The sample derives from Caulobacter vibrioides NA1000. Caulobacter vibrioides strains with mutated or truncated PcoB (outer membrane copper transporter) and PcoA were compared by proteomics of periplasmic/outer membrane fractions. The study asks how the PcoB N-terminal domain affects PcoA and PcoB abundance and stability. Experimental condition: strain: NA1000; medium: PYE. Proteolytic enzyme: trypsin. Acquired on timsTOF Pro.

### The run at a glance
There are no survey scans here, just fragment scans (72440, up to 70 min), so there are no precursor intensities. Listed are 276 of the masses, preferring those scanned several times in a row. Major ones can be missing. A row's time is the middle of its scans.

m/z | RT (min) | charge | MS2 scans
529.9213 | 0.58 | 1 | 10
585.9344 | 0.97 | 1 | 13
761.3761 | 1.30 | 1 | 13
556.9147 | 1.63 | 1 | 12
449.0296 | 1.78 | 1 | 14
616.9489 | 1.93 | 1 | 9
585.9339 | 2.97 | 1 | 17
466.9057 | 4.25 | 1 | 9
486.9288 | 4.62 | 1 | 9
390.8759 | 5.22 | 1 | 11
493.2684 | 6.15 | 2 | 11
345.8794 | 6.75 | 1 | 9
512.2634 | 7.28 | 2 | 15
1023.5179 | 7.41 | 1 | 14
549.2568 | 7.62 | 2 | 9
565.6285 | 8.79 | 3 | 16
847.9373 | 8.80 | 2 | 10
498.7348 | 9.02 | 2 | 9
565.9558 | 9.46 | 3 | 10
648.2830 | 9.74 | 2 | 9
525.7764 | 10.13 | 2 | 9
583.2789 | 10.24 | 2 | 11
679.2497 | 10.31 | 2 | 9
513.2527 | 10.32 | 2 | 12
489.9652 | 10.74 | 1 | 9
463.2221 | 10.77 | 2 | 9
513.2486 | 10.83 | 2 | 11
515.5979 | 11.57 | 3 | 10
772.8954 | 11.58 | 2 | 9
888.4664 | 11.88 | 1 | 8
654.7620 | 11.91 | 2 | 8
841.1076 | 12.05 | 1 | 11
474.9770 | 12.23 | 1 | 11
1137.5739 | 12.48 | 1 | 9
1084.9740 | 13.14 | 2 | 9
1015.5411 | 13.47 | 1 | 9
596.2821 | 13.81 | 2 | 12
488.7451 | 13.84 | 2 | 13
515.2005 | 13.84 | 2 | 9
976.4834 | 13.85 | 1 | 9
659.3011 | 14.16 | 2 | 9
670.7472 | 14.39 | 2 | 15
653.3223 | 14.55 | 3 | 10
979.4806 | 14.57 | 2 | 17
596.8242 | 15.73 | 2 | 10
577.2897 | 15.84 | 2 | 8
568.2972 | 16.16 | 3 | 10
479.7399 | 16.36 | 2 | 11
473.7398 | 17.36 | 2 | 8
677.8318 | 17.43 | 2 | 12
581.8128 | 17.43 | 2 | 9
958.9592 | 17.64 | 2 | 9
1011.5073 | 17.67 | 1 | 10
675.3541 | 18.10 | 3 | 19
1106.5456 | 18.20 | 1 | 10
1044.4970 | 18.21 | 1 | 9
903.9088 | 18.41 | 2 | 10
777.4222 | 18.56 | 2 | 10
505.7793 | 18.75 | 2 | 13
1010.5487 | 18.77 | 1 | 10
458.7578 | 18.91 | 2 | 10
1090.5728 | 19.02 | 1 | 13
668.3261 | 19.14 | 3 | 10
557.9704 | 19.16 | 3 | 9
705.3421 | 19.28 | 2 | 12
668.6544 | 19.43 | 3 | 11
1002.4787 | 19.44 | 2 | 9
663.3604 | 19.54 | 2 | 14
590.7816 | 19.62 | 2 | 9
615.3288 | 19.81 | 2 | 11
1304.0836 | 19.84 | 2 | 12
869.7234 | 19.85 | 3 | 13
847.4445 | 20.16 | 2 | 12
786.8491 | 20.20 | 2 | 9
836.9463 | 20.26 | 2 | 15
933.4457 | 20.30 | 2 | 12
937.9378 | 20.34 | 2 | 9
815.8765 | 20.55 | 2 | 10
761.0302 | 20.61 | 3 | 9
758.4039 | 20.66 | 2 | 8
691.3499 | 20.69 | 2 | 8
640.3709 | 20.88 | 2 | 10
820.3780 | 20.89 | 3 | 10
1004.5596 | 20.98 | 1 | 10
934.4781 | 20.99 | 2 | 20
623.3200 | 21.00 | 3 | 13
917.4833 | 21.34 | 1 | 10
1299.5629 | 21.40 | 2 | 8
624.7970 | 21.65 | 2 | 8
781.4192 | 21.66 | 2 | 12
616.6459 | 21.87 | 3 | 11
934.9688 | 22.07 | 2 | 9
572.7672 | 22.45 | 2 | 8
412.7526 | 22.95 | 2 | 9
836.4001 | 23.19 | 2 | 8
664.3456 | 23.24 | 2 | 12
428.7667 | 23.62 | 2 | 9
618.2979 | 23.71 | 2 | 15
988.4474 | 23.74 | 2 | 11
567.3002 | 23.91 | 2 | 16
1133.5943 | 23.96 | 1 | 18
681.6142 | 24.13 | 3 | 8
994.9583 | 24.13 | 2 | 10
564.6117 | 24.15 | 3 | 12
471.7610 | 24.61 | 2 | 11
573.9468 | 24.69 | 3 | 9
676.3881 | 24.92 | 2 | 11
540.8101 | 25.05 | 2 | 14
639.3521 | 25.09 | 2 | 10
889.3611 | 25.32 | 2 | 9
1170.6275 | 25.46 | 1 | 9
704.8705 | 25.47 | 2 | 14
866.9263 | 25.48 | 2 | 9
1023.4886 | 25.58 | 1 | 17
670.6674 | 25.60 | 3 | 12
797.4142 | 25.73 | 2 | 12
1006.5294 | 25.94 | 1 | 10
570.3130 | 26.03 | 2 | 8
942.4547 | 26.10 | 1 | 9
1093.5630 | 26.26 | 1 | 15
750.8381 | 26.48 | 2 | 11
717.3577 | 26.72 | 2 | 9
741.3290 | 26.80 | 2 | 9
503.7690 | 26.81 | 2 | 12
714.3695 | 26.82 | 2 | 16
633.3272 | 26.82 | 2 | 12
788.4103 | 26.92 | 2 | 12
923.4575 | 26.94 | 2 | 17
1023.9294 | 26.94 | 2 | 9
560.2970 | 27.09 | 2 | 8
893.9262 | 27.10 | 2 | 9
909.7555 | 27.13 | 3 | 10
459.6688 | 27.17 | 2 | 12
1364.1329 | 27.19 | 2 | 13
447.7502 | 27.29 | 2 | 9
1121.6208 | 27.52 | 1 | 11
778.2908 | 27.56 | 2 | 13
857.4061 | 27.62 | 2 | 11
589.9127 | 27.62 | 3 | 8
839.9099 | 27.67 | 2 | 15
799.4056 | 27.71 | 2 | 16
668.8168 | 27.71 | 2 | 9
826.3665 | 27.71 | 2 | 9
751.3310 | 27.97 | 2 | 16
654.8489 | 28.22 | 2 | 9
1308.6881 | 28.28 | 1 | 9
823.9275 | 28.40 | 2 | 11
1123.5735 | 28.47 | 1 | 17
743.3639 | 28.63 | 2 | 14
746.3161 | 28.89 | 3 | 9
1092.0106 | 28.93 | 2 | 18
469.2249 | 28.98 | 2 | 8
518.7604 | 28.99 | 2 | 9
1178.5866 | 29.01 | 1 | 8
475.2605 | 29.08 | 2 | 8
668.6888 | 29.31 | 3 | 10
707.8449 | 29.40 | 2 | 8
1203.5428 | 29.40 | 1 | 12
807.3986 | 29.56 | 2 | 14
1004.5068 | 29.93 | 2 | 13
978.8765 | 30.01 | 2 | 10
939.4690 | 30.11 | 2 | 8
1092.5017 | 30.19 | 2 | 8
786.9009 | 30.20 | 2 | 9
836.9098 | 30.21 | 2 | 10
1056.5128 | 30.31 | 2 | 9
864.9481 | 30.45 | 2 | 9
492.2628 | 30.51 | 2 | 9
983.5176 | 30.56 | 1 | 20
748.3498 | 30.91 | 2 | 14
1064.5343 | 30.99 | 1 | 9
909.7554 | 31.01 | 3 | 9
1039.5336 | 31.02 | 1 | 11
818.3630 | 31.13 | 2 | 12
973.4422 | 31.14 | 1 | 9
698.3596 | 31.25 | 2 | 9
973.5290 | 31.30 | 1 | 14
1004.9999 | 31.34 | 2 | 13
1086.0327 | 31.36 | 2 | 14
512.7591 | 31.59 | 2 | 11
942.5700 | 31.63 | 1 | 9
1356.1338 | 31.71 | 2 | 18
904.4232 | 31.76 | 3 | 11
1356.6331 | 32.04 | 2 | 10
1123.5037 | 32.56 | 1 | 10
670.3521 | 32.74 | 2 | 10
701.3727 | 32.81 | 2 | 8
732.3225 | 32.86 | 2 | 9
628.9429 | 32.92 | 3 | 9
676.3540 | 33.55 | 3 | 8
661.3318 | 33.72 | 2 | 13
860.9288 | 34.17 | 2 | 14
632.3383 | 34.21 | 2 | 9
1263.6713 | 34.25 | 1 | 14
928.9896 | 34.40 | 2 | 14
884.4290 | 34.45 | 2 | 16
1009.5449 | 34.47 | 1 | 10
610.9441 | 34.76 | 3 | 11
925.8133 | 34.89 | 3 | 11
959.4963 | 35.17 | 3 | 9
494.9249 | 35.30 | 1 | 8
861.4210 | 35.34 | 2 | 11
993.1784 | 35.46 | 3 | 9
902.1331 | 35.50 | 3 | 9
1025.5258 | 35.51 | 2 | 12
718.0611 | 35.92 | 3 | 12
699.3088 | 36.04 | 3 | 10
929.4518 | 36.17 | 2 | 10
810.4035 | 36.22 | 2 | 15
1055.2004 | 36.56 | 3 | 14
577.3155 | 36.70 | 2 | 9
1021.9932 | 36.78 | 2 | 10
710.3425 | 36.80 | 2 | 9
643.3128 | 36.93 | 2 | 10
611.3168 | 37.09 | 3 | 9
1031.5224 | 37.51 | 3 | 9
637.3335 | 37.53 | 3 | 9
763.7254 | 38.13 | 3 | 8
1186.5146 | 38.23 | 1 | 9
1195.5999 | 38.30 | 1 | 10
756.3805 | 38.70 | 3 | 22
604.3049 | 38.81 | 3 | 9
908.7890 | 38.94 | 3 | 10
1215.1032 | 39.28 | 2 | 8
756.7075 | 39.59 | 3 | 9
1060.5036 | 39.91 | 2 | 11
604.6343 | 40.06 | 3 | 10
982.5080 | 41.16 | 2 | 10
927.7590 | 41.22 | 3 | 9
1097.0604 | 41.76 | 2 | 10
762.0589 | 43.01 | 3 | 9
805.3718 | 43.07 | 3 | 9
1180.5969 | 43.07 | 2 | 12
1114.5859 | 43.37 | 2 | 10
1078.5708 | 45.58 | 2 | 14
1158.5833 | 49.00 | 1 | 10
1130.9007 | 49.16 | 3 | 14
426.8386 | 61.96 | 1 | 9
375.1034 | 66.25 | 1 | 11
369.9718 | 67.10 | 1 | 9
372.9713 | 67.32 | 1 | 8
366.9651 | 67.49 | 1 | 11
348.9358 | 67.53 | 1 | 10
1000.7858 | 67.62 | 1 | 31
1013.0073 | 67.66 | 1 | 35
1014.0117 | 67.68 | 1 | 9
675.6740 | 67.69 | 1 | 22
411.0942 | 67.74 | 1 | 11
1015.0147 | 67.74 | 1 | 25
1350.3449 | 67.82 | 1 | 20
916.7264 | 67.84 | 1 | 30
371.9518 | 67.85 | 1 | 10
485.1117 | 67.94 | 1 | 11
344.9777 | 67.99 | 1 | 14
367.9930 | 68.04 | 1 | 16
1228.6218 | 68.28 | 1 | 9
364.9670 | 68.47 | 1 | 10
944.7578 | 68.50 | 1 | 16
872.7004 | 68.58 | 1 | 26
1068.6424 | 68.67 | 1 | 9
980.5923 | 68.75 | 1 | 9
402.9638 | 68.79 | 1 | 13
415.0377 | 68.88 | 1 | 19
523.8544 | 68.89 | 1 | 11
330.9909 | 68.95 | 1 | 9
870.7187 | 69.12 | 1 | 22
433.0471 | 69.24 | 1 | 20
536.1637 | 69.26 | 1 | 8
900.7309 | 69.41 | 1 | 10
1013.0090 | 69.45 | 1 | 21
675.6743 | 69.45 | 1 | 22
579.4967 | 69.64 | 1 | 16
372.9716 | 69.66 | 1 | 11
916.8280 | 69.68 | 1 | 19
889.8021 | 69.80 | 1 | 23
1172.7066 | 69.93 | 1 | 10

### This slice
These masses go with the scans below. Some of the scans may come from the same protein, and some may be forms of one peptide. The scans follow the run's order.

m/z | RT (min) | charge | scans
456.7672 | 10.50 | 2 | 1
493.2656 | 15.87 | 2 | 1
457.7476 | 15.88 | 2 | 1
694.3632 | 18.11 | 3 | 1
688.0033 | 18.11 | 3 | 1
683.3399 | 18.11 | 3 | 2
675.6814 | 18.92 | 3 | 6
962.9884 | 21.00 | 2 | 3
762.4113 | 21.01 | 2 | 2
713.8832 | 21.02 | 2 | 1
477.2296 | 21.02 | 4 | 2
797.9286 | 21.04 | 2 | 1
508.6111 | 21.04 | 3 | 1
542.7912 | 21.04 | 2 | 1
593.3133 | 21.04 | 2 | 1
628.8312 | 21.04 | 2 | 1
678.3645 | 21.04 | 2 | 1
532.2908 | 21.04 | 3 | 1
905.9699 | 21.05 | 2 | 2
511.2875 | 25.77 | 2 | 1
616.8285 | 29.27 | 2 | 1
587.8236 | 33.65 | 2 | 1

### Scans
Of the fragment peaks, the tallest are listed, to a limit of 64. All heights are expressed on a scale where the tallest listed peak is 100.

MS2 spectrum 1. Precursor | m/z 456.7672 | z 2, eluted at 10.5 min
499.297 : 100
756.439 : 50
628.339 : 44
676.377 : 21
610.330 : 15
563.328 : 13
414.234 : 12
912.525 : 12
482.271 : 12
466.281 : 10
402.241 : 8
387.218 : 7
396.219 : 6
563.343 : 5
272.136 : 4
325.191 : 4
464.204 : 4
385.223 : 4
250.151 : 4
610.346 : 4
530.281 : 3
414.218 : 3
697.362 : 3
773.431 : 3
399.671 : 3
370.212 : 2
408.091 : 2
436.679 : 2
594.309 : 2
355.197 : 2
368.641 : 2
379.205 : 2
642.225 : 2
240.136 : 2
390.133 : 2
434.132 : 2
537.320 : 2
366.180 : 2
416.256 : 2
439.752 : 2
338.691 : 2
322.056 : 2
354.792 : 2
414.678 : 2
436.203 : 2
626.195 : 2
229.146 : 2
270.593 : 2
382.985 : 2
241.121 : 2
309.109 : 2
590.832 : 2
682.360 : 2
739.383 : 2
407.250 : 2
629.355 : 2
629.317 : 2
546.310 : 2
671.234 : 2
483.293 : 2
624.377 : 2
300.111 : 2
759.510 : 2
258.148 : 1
Peak assignments:
y3 +LNR	402.241
y4 +P	499.297
y4++	250.151
y5 +E	628.339
y6 +K	756.439
b4	414.234
b6 +PL	624.377
y2-NH3	272.136
y3-NH3	385.223
y4-NH3	482.271
y5-H2O	610.330
y6-NH3++	370.212
b4-H2O	396.219
prec	912.525
int(KEP)	355.197
Peptide call: GVKEPLNR [99%]

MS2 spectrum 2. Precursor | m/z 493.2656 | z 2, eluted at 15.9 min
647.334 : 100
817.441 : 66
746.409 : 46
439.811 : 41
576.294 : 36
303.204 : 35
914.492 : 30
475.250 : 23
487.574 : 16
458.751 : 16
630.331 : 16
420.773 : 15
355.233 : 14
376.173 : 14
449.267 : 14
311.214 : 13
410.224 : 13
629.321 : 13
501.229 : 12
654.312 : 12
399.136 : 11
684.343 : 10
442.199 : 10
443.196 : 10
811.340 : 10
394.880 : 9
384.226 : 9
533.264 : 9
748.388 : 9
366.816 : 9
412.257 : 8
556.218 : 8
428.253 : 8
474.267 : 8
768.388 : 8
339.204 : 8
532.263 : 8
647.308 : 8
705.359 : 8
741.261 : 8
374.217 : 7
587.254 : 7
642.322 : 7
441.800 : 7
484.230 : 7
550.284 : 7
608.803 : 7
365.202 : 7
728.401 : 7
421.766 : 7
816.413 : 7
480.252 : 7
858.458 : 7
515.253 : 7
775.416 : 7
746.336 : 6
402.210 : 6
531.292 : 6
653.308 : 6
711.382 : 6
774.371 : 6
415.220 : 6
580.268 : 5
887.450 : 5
Peak assignments:
y3 +GVK	303.204
y5 +GD	475.250
y6 +T	576.294
y7 +A	647.334
y8 +V	746.409
y9 +A	817.441
y10 +P	914.492
b4	339.204
y7-H2O	629.321
y8-H2O	728.401
Peptide call: APAVATGDGVK [99%]

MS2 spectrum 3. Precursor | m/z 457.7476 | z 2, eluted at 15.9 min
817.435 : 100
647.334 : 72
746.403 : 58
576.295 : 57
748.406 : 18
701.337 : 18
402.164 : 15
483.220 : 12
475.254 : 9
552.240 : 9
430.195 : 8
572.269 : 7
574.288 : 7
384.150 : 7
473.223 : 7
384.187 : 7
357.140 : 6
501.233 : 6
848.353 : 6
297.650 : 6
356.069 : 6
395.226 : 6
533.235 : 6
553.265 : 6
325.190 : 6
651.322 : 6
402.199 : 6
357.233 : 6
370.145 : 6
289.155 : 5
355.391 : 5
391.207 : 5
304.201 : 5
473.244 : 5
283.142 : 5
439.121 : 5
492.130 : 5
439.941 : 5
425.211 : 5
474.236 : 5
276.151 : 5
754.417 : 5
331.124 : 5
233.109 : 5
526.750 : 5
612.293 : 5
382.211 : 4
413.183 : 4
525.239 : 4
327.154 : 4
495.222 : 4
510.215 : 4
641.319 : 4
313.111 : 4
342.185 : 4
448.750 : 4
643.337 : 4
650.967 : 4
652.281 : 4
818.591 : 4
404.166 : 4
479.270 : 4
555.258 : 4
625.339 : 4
Relative to scan 2, the neutral mass is about 71.04 Da lighter. Recurring here: scan 2's y5, y6, y7, y8 and y9.
Peak assignments:
y5	475.254
y6 +T	576.295
y7 +A	647.334
y8 +V	746.403
y9 +A	817.435
b7	612.293
prec-H2O++	448.750
int(TGDG)	331.124
Peptide call: PAVATGDGVK [99%]

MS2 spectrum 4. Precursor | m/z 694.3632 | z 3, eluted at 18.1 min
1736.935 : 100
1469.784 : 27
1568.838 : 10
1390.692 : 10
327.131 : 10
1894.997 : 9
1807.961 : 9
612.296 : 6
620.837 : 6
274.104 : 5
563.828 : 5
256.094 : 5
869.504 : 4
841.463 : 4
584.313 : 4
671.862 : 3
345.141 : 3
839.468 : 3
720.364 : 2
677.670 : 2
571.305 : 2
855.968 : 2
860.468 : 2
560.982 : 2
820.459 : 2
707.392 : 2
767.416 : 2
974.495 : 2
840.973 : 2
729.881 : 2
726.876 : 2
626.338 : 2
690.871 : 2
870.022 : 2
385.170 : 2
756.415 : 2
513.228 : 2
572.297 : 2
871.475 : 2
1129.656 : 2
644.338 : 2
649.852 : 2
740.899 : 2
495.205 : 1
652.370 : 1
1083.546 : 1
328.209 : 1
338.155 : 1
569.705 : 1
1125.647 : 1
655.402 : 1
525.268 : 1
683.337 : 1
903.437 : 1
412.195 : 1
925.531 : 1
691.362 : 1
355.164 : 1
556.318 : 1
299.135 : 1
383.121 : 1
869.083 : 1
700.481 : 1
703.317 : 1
Peak assignments:
y5	655.402
y5++	328.209
y9	1125.647
y10++ +D	620.837
y13 +ATG	1469.784
y14 +V	1568.838
y15++ +A	820.459
y16 +P	1736.935
y17 +A	1807.961
y18 +S	1894.997
b3 +GES	274.104
b4 +A	345.141
b6 +PA	513.228
b7 +V	612.296
b8 +A	683.337
y6-NH3	767.416
y12-H2O++	690.871
y12-NH3++	691.362
y13-NH3++	726.876
y16-NH3++	860.468
b3-H2O	256.094
b4-H2O	327.131
int(ESAP)	385.170
Peptide call: GESAPAVATGDGVK[+57.0215]EPLNRR [85%] or other [15%]

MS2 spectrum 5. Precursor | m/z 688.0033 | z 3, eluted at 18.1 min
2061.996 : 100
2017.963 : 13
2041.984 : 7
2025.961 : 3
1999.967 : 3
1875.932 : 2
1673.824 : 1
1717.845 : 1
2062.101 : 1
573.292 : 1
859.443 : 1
Peak assignments:
y16	1717.845
y16++	859.443
y18 +SA	1875.932
prec	2061.996
Peptide call: GESAPAVATGDGVKEPLNRR with a calcium ion in place of two protons (+37.947 Da) (unlocalised) [30%] or other [70%]

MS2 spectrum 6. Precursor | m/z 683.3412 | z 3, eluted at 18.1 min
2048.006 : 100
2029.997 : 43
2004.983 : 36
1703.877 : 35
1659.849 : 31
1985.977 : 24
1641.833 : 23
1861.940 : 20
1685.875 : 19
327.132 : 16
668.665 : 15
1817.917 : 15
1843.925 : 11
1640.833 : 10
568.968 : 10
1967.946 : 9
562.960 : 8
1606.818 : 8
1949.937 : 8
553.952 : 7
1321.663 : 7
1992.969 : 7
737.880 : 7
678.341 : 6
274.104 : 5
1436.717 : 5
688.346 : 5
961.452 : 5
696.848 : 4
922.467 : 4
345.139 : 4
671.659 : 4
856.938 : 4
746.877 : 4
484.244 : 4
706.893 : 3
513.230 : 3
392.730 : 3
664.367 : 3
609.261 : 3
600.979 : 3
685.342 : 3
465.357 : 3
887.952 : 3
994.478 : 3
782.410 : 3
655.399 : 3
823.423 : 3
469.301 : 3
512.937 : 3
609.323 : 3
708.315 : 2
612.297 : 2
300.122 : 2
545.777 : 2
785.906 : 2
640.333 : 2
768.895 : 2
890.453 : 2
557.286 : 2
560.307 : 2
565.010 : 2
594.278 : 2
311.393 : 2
Peak assignments:
y5	655.399
y6++ +E	392.730
y13	1436.717
y15 +AV	1606.818
y16 +P	1703.877
y17++ +A	887.952
y18 +S	1861.940
b3 +GES	274.104
b4 +A	345.139
b6 +PA	513.230
b7 +V	612.297
y16-H2O	1685.875
y18-H2O	1843.925
y18-H2O++	922.467
b4-H2O	327.132
prec	2048.006
Peptide call: GESAPAVATGDGVKEPLNRR with an aluminium ion in place of three protons (+23.958 Da) (unlocalised) [40%] or other [60%]

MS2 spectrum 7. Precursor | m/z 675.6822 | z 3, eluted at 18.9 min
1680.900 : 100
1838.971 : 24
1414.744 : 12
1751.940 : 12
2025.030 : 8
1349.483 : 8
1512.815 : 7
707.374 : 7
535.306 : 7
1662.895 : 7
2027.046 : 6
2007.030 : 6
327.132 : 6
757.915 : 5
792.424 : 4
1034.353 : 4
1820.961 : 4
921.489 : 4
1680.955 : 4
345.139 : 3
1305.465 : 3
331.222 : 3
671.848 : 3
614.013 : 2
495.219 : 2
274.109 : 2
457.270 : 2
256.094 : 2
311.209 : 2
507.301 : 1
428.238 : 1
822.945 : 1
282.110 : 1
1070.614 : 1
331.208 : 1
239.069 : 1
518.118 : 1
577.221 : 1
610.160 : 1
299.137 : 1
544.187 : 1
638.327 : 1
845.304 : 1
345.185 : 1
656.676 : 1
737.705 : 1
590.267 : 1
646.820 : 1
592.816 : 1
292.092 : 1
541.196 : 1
Compared with scan 4, this peptide measures about 56.04 Da lighter. The peaks in common include that scan's b3 and b4. Moved by the same mass, divided by the ion's charge: that scan's y10++ to 592.816, y14 to 1512.815, y15++ to 792.424, y16 to 1680.900, y17 to 1751.940.
Peak assignments:
y2 +RR	331.222
y7++	457.270
y9++ +GV	535.306
y10++ +D	592.816
y12++ +TG	671.848
y13++ +A	707.374
y14 +V	1512.815
y15++ +A	792.424
y16 +P	1680.900
y17 +A	1751.940
y18 +S	1838.971
y19+++ +E	656.676
b3 +GES	274.109
b4 +A	345.139
y3-H2O	428.238
y16-H2O	1662.895
y18-H2O	1820.961
b3-H2O	256.094
b4-H2O	327.132
b6-H2O	495.219
prec	2025.030
Peptide call: GESAPAVATGDGVKEPLN[+0.9840]RR [85%] or other [15%]

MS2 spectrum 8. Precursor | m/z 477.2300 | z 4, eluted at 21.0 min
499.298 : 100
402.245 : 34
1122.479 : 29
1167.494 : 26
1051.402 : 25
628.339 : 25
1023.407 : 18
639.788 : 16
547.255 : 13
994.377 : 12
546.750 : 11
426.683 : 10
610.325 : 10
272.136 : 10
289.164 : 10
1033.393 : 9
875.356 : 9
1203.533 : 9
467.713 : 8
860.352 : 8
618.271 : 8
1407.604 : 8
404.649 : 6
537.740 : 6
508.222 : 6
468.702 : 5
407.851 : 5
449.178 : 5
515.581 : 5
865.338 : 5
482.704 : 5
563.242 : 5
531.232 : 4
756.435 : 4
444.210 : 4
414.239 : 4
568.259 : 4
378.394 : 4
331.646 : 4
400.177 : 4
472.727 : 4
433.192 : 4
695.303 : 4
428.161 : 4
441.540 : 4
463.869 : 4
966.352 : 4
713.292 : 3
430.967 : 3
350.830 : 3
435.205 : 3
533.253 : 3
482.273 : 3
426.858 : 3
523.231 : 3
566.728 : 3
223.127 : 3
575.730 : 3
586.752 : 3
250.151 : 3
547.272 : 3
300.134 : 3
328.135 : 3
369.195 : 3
Peak assignments:
y2 +NR	289.164
y3 +L	402.245
y4 +P	499.298
y4++	250.151
y5 +E	628.339
y6 +K	756.435
y9++ +D[+37.9469]GV	533.253
b11	994.377
b12 +G	1051.402
b14++ +VK	639.788
b15 +E	1407.604
y2-NH3	272.136
y4-NH3	482.273
y5-H2O	610.325
b12-H2O	1033.393
b15-H2O++	695.303
a12	1023.407
prec-H2O++++	472.727
Peptide call: GESAPAVATGDGVKEPLNR, carrying a calcium ion in place of two protons (+37.947 Da) at an undetermined site [40%] or other [60%]

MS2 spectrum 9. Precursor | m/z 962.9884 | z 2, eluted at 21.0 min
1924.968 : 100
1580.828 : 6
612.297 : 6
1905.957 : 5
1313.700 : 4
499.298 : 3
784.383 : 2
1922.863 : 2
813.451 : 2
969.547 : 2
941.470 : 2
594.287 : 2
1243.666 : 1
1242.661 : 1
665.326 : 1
Peak assignments:
y4	499.298
y6 +K[+57.0215]E	813.451
y8 +GV	969.547
y11 +TGD	1242.661
y12 +A	1313.700
y15 +PAV	1580.828
b7	612.297
b9 +AT	784.383
b7-H2O	594.287
b8-H2O	665.326
prec	1924.968
y11 isotope	1243.666
Peptide call: GESAPAVATGDGVK[+57.0215]EPLNR [40%] or other [60%]

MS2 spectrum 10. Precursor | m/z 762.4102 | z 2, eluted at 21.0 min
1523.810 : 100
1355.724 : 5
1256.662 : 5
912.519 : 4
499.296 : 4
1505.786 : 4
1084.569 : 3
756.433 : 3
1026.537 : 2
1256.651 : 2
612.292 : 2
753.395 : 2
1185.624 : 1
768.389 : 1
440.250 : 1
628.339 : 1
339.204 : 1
Against scan 3, the neutral mass is about 609.33 Da heavier. Recurring here: scan 3's b7. Shifted by that mass: scan 3's y5 to 1084.569 (y10 here), y6 to 1185.624 (y11 here), y7 to 1256.662 (y12 here), y8 to 1355.724 (y13 here).
Peak assignments:
y4	499.296
y5 +E	628.339
y6 +K	756.433
y8 +GV	912.519
y10 +GD	1084.569
y11 +T	1185.624
y12 +A	1256.662
y13 +V	1355.724
b4	339.204
b5 +T	440.250
b7 +GD	612.292
b9 +GV	768.389
prec-H2O++	753.395
prec	1523.810
Peptide call: PAVATGDGVKEPLNR [99%]

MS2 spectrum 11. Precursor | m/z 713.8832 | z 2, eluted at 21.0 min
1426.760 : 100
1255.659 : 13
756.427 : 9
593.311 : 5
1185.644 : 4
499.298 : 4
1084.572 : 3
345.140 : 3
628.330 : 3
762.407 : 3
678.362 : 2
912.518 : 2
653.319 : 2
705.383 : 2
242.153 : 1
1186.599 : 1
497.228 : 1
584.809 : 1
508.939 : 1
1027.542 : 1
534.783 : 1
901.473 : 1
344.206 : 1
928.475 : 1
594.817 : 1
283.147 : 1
Relative to scan 10, the neutral mass is about 97.05 Da lighter. Recurring here: that scan's y4, y5, y6, y8, y10 and y11. Moved by the same mass: that scan's b4 to 242.153 (b3 here).
Peak assignments:
y4	499.298
y5 +E	628.330
y6 +K	756.427
y8 +GV	912.518
y9 +D	1027.542
y10 +G	1084.572
y11 +T	1185.644
y11++	593.311
y13++ +VA	678.362
b3 +AVA	242.153
b10	928.475
y11-NH3++	584.809
b6-H2O	497.228
b8-H2O	653.319
prec-NH3++	705.383
prec	1426.760
int(ATGD)	345.140
Peptide call: AVATGDGVKEPLNR [99%]

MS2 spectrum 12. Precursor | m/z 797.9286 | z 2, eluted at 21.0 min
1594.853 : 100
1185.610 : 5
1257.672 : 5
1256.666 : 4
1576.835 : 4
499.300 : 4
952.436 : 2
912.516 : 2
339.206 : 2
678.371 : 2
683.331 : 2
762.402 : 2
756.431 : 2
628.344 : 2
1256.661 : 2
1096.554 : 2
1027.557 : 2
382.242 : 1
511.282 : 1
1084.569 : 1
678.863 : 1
Against scan 10, the neutral mass is about 71.04 Da heavier. Recurring here: scan 10's y4, y5, y6, y8, y10, y11 and y12. Shifted by that mass: scan 10's b5 to 511.282 (b6 here), b7 to 683.331 (b8 here).
Peak assignments:
y4	499.300
y5 +E	628.344
y6 +K	756.431
y8 +GV	912.516
y9 +D	1027.557
y10 +G	1084.569
y11 +T	1185.610
y12 +A	1256.661
y13++ +V	678.371
y15++ +PA	762.402
b4	339.206
b6 +AT	511.282
b8 +GD	683.331
b12	1096.554
prec	1594.853
Peptide call: APAVATGDGVKEPLNR [99%]

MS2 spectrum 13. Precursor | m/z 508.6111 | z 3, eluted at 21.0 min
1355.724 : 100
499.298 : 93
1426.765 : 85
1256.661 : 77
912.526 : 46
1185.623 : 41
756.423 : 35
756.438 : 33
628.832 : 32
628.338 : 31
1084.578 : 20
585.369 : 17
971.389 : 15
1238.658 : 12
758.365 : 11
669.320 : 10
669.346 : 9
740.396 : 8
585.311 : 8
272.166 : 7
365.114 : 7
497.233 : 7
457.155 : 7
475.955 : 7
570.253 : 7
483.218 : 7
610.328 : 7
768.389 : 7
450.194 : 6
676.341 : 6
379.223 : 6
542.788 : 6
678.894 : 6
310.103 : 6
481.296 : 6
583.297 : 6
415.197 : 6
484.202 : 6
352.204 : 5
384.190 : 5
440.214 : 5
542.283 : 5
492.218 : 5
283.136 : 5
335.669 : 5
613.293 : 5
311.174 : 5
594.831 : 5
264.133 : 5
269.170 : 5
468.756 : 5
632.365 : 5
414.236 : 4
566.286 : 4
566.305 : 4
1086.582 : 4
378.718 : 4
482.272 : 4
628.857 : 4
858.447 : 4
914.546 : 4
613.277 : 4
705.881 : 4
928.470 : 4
Same neutral mass as scan 10, at another charge and at about the same time. Shared peaks include that scan's y4, y5, y6, y8, y10, y11, y12 and y13.
Peak assignments:
y4	499.298
y5 +E	628.338
y6 +K	756.438
y6++	378.718
y8 +GV	912.526
y10 +GD	1084.578
y10++	542.788
y11 +T	1185.623
y12 +A	1256.661
y12++	628.832
y13 +V	1355.724
y14 +A	1426.765
b8	669.320
b9 +V	768.389
y4-NH3	482.272
y5-H2O	610.328
y12-H2O	1238.658
a9	740.396
int(GVKE)	414.236
Peptide call: PAVATGDGVKEPLNR [99%]

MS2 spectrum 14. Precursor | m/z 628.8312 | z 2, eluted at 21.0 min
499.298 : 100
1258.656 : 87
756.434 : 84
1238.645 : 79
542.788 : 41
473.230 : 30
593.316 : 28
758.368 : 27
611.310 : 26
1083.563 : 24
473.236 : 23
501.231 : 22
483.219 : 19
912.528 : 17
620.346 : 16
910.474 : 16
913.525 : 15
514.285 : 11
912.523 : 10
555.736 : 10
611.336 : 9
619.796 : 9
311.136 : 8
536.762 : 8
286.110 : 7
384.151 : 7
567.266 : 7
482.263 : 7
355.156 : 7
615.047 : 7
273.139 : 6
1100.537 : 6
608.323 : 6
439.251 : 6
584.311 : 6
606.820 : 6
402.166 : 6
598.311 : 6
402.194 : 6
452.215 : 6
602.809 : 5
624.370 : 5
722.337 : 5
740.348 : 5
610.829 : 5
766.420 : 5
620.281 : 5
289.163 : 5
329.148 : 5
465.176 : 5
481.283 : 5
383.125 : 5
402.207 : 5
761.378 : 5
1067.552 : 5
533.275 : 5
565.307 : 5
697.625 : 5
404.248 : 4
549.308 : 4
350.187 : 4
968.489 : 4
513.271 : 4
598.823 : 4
Against scan 11, the neutral mass is about 170.10 Da lighter. Shared peaks include scan 11's y4, y6, y8 and y11++. Shifted by that mass: scan 11's b10 to 758.368 (b8 here).
Peak assignments:
y2 +NR	289.163
y4 +PL	499.298
y6 +KE	756.434
y8 +GV	912.528
y9++ +D	514.285
y10++ +G	542.788
y11++ +T	593.316
b5	402.166
b6 +V	501.231
b8 +KE	758.368
y10-NH3	1067.552
y11-H2O++	584.311
b5-H2O	384.151
b6-H2O	483.219
b7-H2O	611.310
b8-H2O	740.348
a6	473.236
int(GDGV)	329.148
y8 isotope	913.525
Peptide call: ATGDGVKEPLNR [99%]

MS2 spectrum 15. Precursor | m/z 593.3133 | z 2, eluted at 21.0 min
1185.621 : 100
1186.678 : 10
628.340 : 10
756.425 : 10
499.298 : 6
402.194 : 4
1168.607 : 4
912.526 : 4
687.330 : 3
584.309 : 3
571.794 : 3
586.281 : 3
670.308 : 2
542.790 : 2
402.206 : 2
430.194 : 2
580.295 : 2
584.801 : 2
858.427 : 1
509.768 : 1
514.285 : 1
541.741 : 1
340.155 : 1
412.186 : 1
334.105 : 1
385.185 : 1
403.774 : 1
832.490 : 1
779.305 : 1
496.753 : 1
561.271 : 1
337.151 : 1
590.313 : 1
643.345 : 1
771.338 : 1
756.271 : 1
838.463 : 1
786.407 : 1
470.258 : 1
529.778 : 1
Compared with scan 14, this peptide measures about 71.04 Da lighter. The peaks in common include that scan's y4, y8 and y10++. Moved by the same mass: scan 14's b6 to 430.194 (b5 here), b8 to 687.330 (b7 here).
Peak assignments:
y4	499.298
y5 +E	628.340
y8 +GVK	912.526
y10++ +GD	542.790
b5	430.194
b7 +KE	687.330
b5-H2O	412.186
b7-NH3	670.308
prec-H2O++	584.309
prec-NH3++	584.801
prec	1185.621
Peptide call: TGDGVKEPLNR [99%]

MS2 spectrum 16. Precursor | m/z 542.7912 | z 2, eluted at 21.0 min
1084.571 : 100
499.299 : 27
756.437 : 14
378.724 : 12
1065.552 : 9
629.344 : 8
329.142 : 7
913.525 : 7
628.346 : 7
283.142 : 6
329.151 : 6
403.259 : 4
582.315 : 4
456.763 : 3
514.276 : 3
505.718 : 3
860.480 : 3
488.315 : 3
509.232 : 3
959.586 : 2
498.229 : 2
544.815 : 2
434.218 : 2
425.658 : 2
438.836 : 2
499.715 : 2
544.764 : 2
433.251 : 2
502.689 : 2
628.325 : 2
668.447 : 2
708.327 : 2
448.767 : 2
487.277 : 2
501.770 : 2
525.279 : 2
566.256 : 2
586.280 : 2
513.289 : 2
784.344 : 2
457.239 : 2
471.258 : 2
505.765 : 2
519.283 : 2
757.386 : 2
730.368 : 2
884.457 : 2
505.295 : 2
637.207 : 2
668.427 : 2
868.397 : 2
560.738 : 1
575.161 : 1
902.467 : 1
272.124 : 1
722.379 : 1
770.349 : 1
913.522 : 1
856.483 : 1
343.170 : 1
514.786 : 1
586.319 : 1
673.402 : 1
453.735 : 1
Against scan 15, this peptide measures about 101.04 Da lighter. Shared peaks include that scan's y4 and y5. Shifted by that mass: that scan's b5 to 329.142 (b4 here), b7 to 586.280 (b6 here).
Peak assignments:
y4	499.299
y5 +E	628.346
y6 +K	756.437
y6++	378.724
y8++ +GV	456.763
y9++ +D	514.276
b4	329.142
b5 +K	457.239
b6 +E	586.280
y9-NH3++	505.765
prec	1084.571
int(DGV)	272.124
Peptide call: GDGVKEPLNR [98%]

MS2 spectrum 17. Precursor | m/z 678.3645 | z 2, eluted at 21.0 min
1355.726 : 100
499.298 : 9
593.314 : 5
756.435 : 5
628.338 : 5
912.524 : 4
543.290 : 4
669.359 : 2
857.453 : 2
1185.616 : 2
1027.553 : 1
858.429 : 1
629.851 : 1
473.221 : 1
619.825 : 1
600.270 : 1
Compared with scan 11, the neutral mass is about 71.04 Da lighter. Recurring here: scan 11's y4, y5, y6, y8, y9 and y11++.
Peak assignments:
y4	499.298
y5 +E	628.338
y6 +K	756.435
y8 +GV	912.524
y9 +D	1027.553
y11 +TG	1185.616
y11++	593.314
y12-H2O++	619.825
prec-H2O++	669.359
prec	1355.726
Peptide call: VATGDGVKEPLNR [99%]

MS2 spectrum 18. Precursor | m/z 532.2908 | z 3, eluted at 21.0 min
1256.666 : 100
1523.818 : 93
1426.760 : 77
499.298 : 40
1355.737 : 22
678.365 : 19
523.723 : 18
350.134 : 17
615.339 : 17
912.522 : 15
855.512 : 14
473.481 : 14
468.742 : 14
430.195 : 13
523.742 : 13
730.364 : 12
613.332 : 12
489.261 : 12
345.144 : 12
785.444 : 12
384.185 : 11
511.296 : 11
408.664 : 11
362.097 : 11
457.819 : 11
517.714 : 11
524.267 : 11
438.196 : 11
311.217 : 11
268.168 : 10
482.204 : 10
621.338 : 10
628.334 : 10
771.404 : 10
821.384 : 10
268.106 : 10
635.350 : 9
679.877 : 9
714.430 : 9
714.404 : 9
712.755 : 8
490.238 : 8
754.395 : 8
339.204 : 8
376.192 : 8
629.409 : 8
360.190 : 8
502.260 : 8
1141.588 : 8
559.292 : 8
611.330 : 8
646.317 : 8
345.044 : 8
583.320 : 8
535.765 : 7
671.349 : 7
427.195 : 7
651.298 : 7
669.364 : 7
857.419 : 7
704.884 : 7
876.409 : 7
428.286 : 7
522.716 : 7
The same neutral mass as scan 12, at another charge and at about the same time. The peaks in common include that scan's b4, y4, y5, y8, y12 and y13++.
Peak assignments:
y4	499.298
y5 +E	628.334
y7 +VK	855.512
y8 +G	912.522
y12	1256.666
y13 +V	1355.737
y13++	678.365
y14 +A	1426.760
y15 +P	1523.818
b4	339.204
b6 +AT	511.296
y13-H2O++	669.364
y14-H2O++	704.884
Peptide call: APAVATGDGVKEPLNR [99%]

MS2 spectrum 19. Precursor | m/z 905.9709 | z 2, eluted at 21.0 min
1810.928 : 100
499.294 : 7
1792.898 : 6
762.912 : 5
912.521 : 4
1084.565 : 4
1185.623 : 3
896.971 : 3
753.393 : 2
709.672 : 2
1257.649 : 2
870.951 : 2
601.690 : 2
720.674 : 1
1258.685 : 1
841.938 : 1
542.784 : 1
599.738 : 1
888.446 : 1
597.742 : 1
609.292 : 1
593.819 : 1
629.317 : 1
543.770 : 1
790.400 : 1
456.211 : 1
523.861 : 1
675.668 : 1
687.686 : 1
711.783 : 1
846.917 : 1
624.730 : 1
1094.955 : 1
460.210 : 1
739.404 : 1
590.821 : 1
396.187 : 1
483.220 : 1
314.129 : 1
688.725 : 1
Compared with scan 12, this peptide measures about 216.08 Da heavier. The peaks in common include scan 12's y4, y8, y10 and y11.
Peak assignments:
y4	499.294
y8	912.521
y10 +GD	1084.565
y10++	542.784
y11 +T	1185.623
b5	456.211
y6-NH3	739.404
y15-H2O++	753.393
prec-H2O++	896.971
prec	1810.928
Peptide call: ESAPAVATGDGVKEPLNR [75%] or other [25%]

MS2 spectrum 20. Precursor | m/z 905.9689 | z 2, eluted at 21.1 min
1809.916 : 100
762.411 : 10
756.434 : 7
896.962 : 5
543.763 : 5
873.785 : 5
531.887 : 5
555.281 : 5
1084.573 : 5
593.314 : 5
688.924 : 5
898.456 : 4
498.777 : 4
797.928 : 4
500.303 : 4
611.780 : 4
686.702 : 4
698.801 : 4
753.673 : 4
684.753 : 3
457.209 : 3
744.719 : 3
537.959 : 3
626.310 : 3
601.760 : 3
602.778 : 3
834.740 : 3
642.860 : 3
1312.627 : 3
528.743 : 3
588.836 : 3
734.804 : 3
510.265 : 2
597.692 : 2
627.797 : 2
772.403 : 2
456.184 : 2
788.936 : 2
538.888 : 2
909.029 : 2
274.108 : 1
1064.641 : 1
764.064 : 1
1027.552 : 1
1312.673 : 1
Against scan 12, the neutral mass is about 216.08 Da heavier. Recurring here: that scan's y6, y9, y10 and y15++. Moved by the same mass: scan 12's b4 to 555.281 (b6 here), b12 to 1312.627 (b14 here).
Peak assignments:
y6	756.434
y9 +DGV	1027.552
y10 +G	1084.573
y11++ +T	593.314
y15++	762.411
y16++ +A	797.928
b6	555.281
b7 +A	626.310
b14	1312.627
prec-H2O++	896.962
Peptide call: ESAPAVATGDGVKEPLNR [90%]

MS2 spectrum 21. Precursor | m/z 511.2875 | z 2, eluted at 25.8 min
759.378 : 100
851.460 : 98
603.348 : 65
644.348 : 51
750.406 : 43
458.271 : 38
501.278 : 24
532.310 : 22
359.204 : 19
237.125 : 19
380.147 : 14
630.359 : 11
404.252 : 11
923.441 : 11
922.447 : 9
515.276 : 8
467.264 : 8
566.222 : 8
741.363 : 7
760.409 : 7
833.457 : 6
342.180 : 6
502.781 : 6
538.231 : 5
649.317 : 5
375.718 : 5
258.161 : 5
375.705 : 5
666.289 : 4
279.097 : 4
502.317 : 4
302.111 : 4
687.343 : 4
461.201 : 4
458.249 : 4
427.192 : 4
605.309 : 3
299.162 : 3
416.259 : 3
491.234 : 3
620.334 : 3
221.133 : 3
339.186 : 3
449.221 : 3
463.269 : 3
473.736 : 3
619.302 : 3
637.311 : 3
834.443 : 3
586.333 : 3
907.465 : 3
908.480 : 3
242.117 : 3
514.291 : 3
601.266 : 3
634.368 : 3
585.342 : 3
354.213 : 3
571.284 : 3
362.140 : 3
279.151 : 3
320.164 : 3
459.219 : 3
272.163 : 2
Peak assignments:
y4	404.252
y5 +Q	532.310
y6 +A	603.348
y7 +F	750.406
y7++	375.705
y8 +T	851.460
b3 +AVT	272.163
y5-H2O	514.291
y5-NH3	515.276
y6-H2O	585.342
y8-H2O	833.457
y8-NH3	834.443
y9-NH3++	467.264
b7-H2O	687.343
prec-NH3++	502.781
int(TFA)	320.164
Peptide call: AVTFAQSLGK [99%]
Probable second peptide in the scan: TYDWVSPR, 2+, precursor 512.25. Ions: y3 359.204, b3 380.147, y4 458.271, b4 566.222, y6 759.378, y7 922.447

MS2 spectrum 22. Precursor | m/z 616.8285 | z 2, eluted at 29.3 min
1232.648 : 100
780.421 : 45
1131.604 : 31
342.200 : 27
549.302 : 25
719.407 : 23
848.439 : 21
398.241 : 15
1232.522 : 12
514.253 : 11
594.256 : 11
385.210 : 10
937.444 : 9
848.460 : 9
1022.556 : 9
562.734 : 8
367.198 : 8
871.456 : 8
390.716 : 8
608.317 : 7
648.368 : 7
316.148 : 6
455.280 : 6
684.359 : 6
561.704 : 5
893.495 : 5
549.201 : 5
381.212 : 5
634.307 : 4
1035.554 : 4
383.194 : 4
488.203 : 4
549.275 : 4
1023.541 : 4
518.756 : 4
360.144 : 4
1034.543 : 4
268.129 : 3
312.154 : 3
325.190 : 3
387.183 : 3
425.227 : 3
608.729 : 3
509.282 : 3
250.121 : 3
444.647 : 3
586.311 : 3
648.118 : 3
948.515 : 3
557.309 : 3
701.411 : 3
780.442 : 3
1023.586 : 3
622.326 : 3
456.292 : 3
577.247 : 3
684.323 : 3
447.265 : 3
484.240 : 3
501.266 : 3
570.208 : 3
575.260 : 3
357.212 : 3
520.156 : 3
Peak assignments:
y3 +FSK	381.212
y5 +PA	549.302
y6 +V	648.368
y7 +A	719.407
y8 +E	848.460
y10 +SV	1034.543
y11 +P	1131.604
b4	385.210
b5 +E	514.253
b7 +AV	684.359
y7-H2O	701.411
y11-H2O++	557.309
b3-H2O	268.129
b4-H2O	367.198
a4	357.212
prec-NH3++	608.317
prec	1232.648
int(SVE)	316.148
int(PSVEA)	484.240
y10 isotope	1035.554
Peptide call: TPSVEAVPAFSK [99%]

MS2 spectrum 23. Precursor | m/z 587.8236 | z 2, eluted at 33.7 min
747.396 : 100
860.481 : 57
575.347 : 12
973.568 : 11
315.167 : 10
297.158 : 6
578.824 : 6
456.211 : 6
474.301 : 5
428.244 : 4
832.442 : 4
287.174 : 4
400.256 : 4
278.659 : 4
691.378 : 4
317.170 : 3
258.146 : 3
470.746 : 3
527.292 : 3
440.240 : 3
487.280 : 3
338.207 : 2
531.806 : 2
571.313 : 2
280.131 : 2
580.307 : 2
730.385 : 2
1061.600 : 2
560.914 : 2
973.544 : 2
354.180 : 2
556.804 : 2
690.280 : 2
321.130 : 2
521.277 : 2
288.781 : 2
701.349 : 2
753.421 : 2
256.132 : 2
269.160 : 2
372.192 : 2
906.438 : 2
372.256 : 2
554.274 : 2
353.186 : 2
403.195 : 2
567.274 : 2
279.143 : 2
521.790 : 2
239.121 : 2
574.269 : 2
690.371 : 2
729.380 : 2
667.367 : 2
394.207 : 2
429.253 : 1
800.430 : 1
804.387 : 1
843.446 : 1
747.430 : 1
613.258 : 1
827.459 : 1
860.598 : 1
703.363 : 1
Peak assignments:
y6	747.396
y7 +L	860.481
b3 +VNT	315.167
b4 +L	428.244
y6-H2O	729.380
y6-NH3	730.385
y7-NH3	843.446
b3-H2O	297.158
a3	287.174
a4	400.256
prec-H2O++	578.824
Peptide call: VNTLKTDVER [40%] or other [60%]

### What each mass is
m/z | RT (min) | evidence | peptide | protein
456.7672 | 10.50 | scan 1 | GVKEPLNR | Outer membrane protein (A0A0H3CCM9)
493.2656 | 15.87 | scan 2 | APAVATGDGVK | Outer membrane protein (A0A0H3CCM9)
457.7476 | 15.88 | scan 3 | PAVATGDGVK | Outer membrane protein (A0A0H3CCM9)
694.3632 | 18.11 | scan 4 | GESAPAVATGDGVK[+57.0215]EPLNRR | Outer membrane protein (A0A0H3CCM9)
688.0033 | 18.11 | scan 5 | GESAPAVATGDGVKEPLNRR + a calcium ion in place of two protons (+37.947 Da) (site open) (only a guess) | Outer membrane protein (A0A0H3CCM9), if the peptide is right
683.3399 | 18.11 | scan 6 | GESAPAVATGDGVKEPLNRR and an aluminium ion in place of three protons (+23.958 Da), position not fixed by the fragments (only a guess) | Outer membrane protein (A0A0H3CCM9), if the peptide is right
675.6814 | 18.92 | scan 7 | GESAPAVATGDGVKEPLN[+0.9840]RR | Outer membrane protein (A0A0H3CCM9)
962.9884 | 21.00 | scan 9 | GESAPAVATGDGVK[+57.0215]EPLNR (only a guess) | Outer membrane protein (A0A0H3CCM9), if the peptide is right
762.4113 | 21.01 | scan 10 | PAVATGDGVKEPLNR | Outer membrane protein (A0A0H3CCM9)
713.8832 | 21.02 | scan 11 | AVATGDGVKEPLNR | Outer membrane protein (A0A0H3CCM9)
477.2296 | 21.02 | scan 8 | GESAPAVATGDGVKEPLNR and a calcium ion in place of two protons (+37.947 Da), position not fixed by the fragments (only a guess) | Outer membrane protein (A0A0H3CCM9), if the peptide is right
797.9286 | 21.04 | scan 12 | APAVATGDGVKEPLNR | Outer membrane protein (A0A0H3CCM9)
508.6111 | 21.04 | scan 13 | PAVATGDGVKEPLNR | Outer membrane protein (A0A0H3CCM9)
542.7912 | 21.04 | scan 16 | GDGVKEPLNR | Outer membrane protein (A0A0H3CCM9)
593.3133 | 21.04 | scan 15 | TGDGVKEPLNR | Outer membrane protein (A0A0H3CCM9)
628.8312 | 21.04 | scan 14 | ATGDGVKEPLNR | Outer membrane protein (A0A0H3CCM9)
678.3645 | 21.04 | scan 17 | VATGDGVKEPLNR | Outer membrane protein (A0A0H3CCM9)
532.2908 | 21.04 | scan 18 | APAVATGDGVKEPLNR | Outer membrane protein (A0A0H3CCM9)
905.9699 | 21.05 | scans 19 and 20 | ESAPAVATGDGVKEPLNR | Outer membrane protein (A0A0H3CCM9)
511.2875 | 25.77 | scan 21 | AVTFAQSLGK | 3-hydroxybutyryl-CoA dehydrogenase (A0A0H3C7Q1)
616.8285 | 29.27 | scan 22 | TPSVEAVPAFSK | tRNA/rRNA methyltransferase (A0A0H3C8K3)
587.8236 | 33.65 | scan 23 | VNTLKTDVER (only a guess) | tRNA/rRNA methyltransferase (A0A0H3C8K3), if the peptide is right

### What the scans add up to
- Scans 1, 2, 3, 4, 7, 10, 11, 12, 13, 14, 15, 16, 17, 18 and 20: 12 peptides of Outer membrane protein (CCNA_03609, A0A0H3CCM9). These scans cover residues 375-394 of its 401 residues. Scans 5, 6, 8, 9 and 19 may belong here too.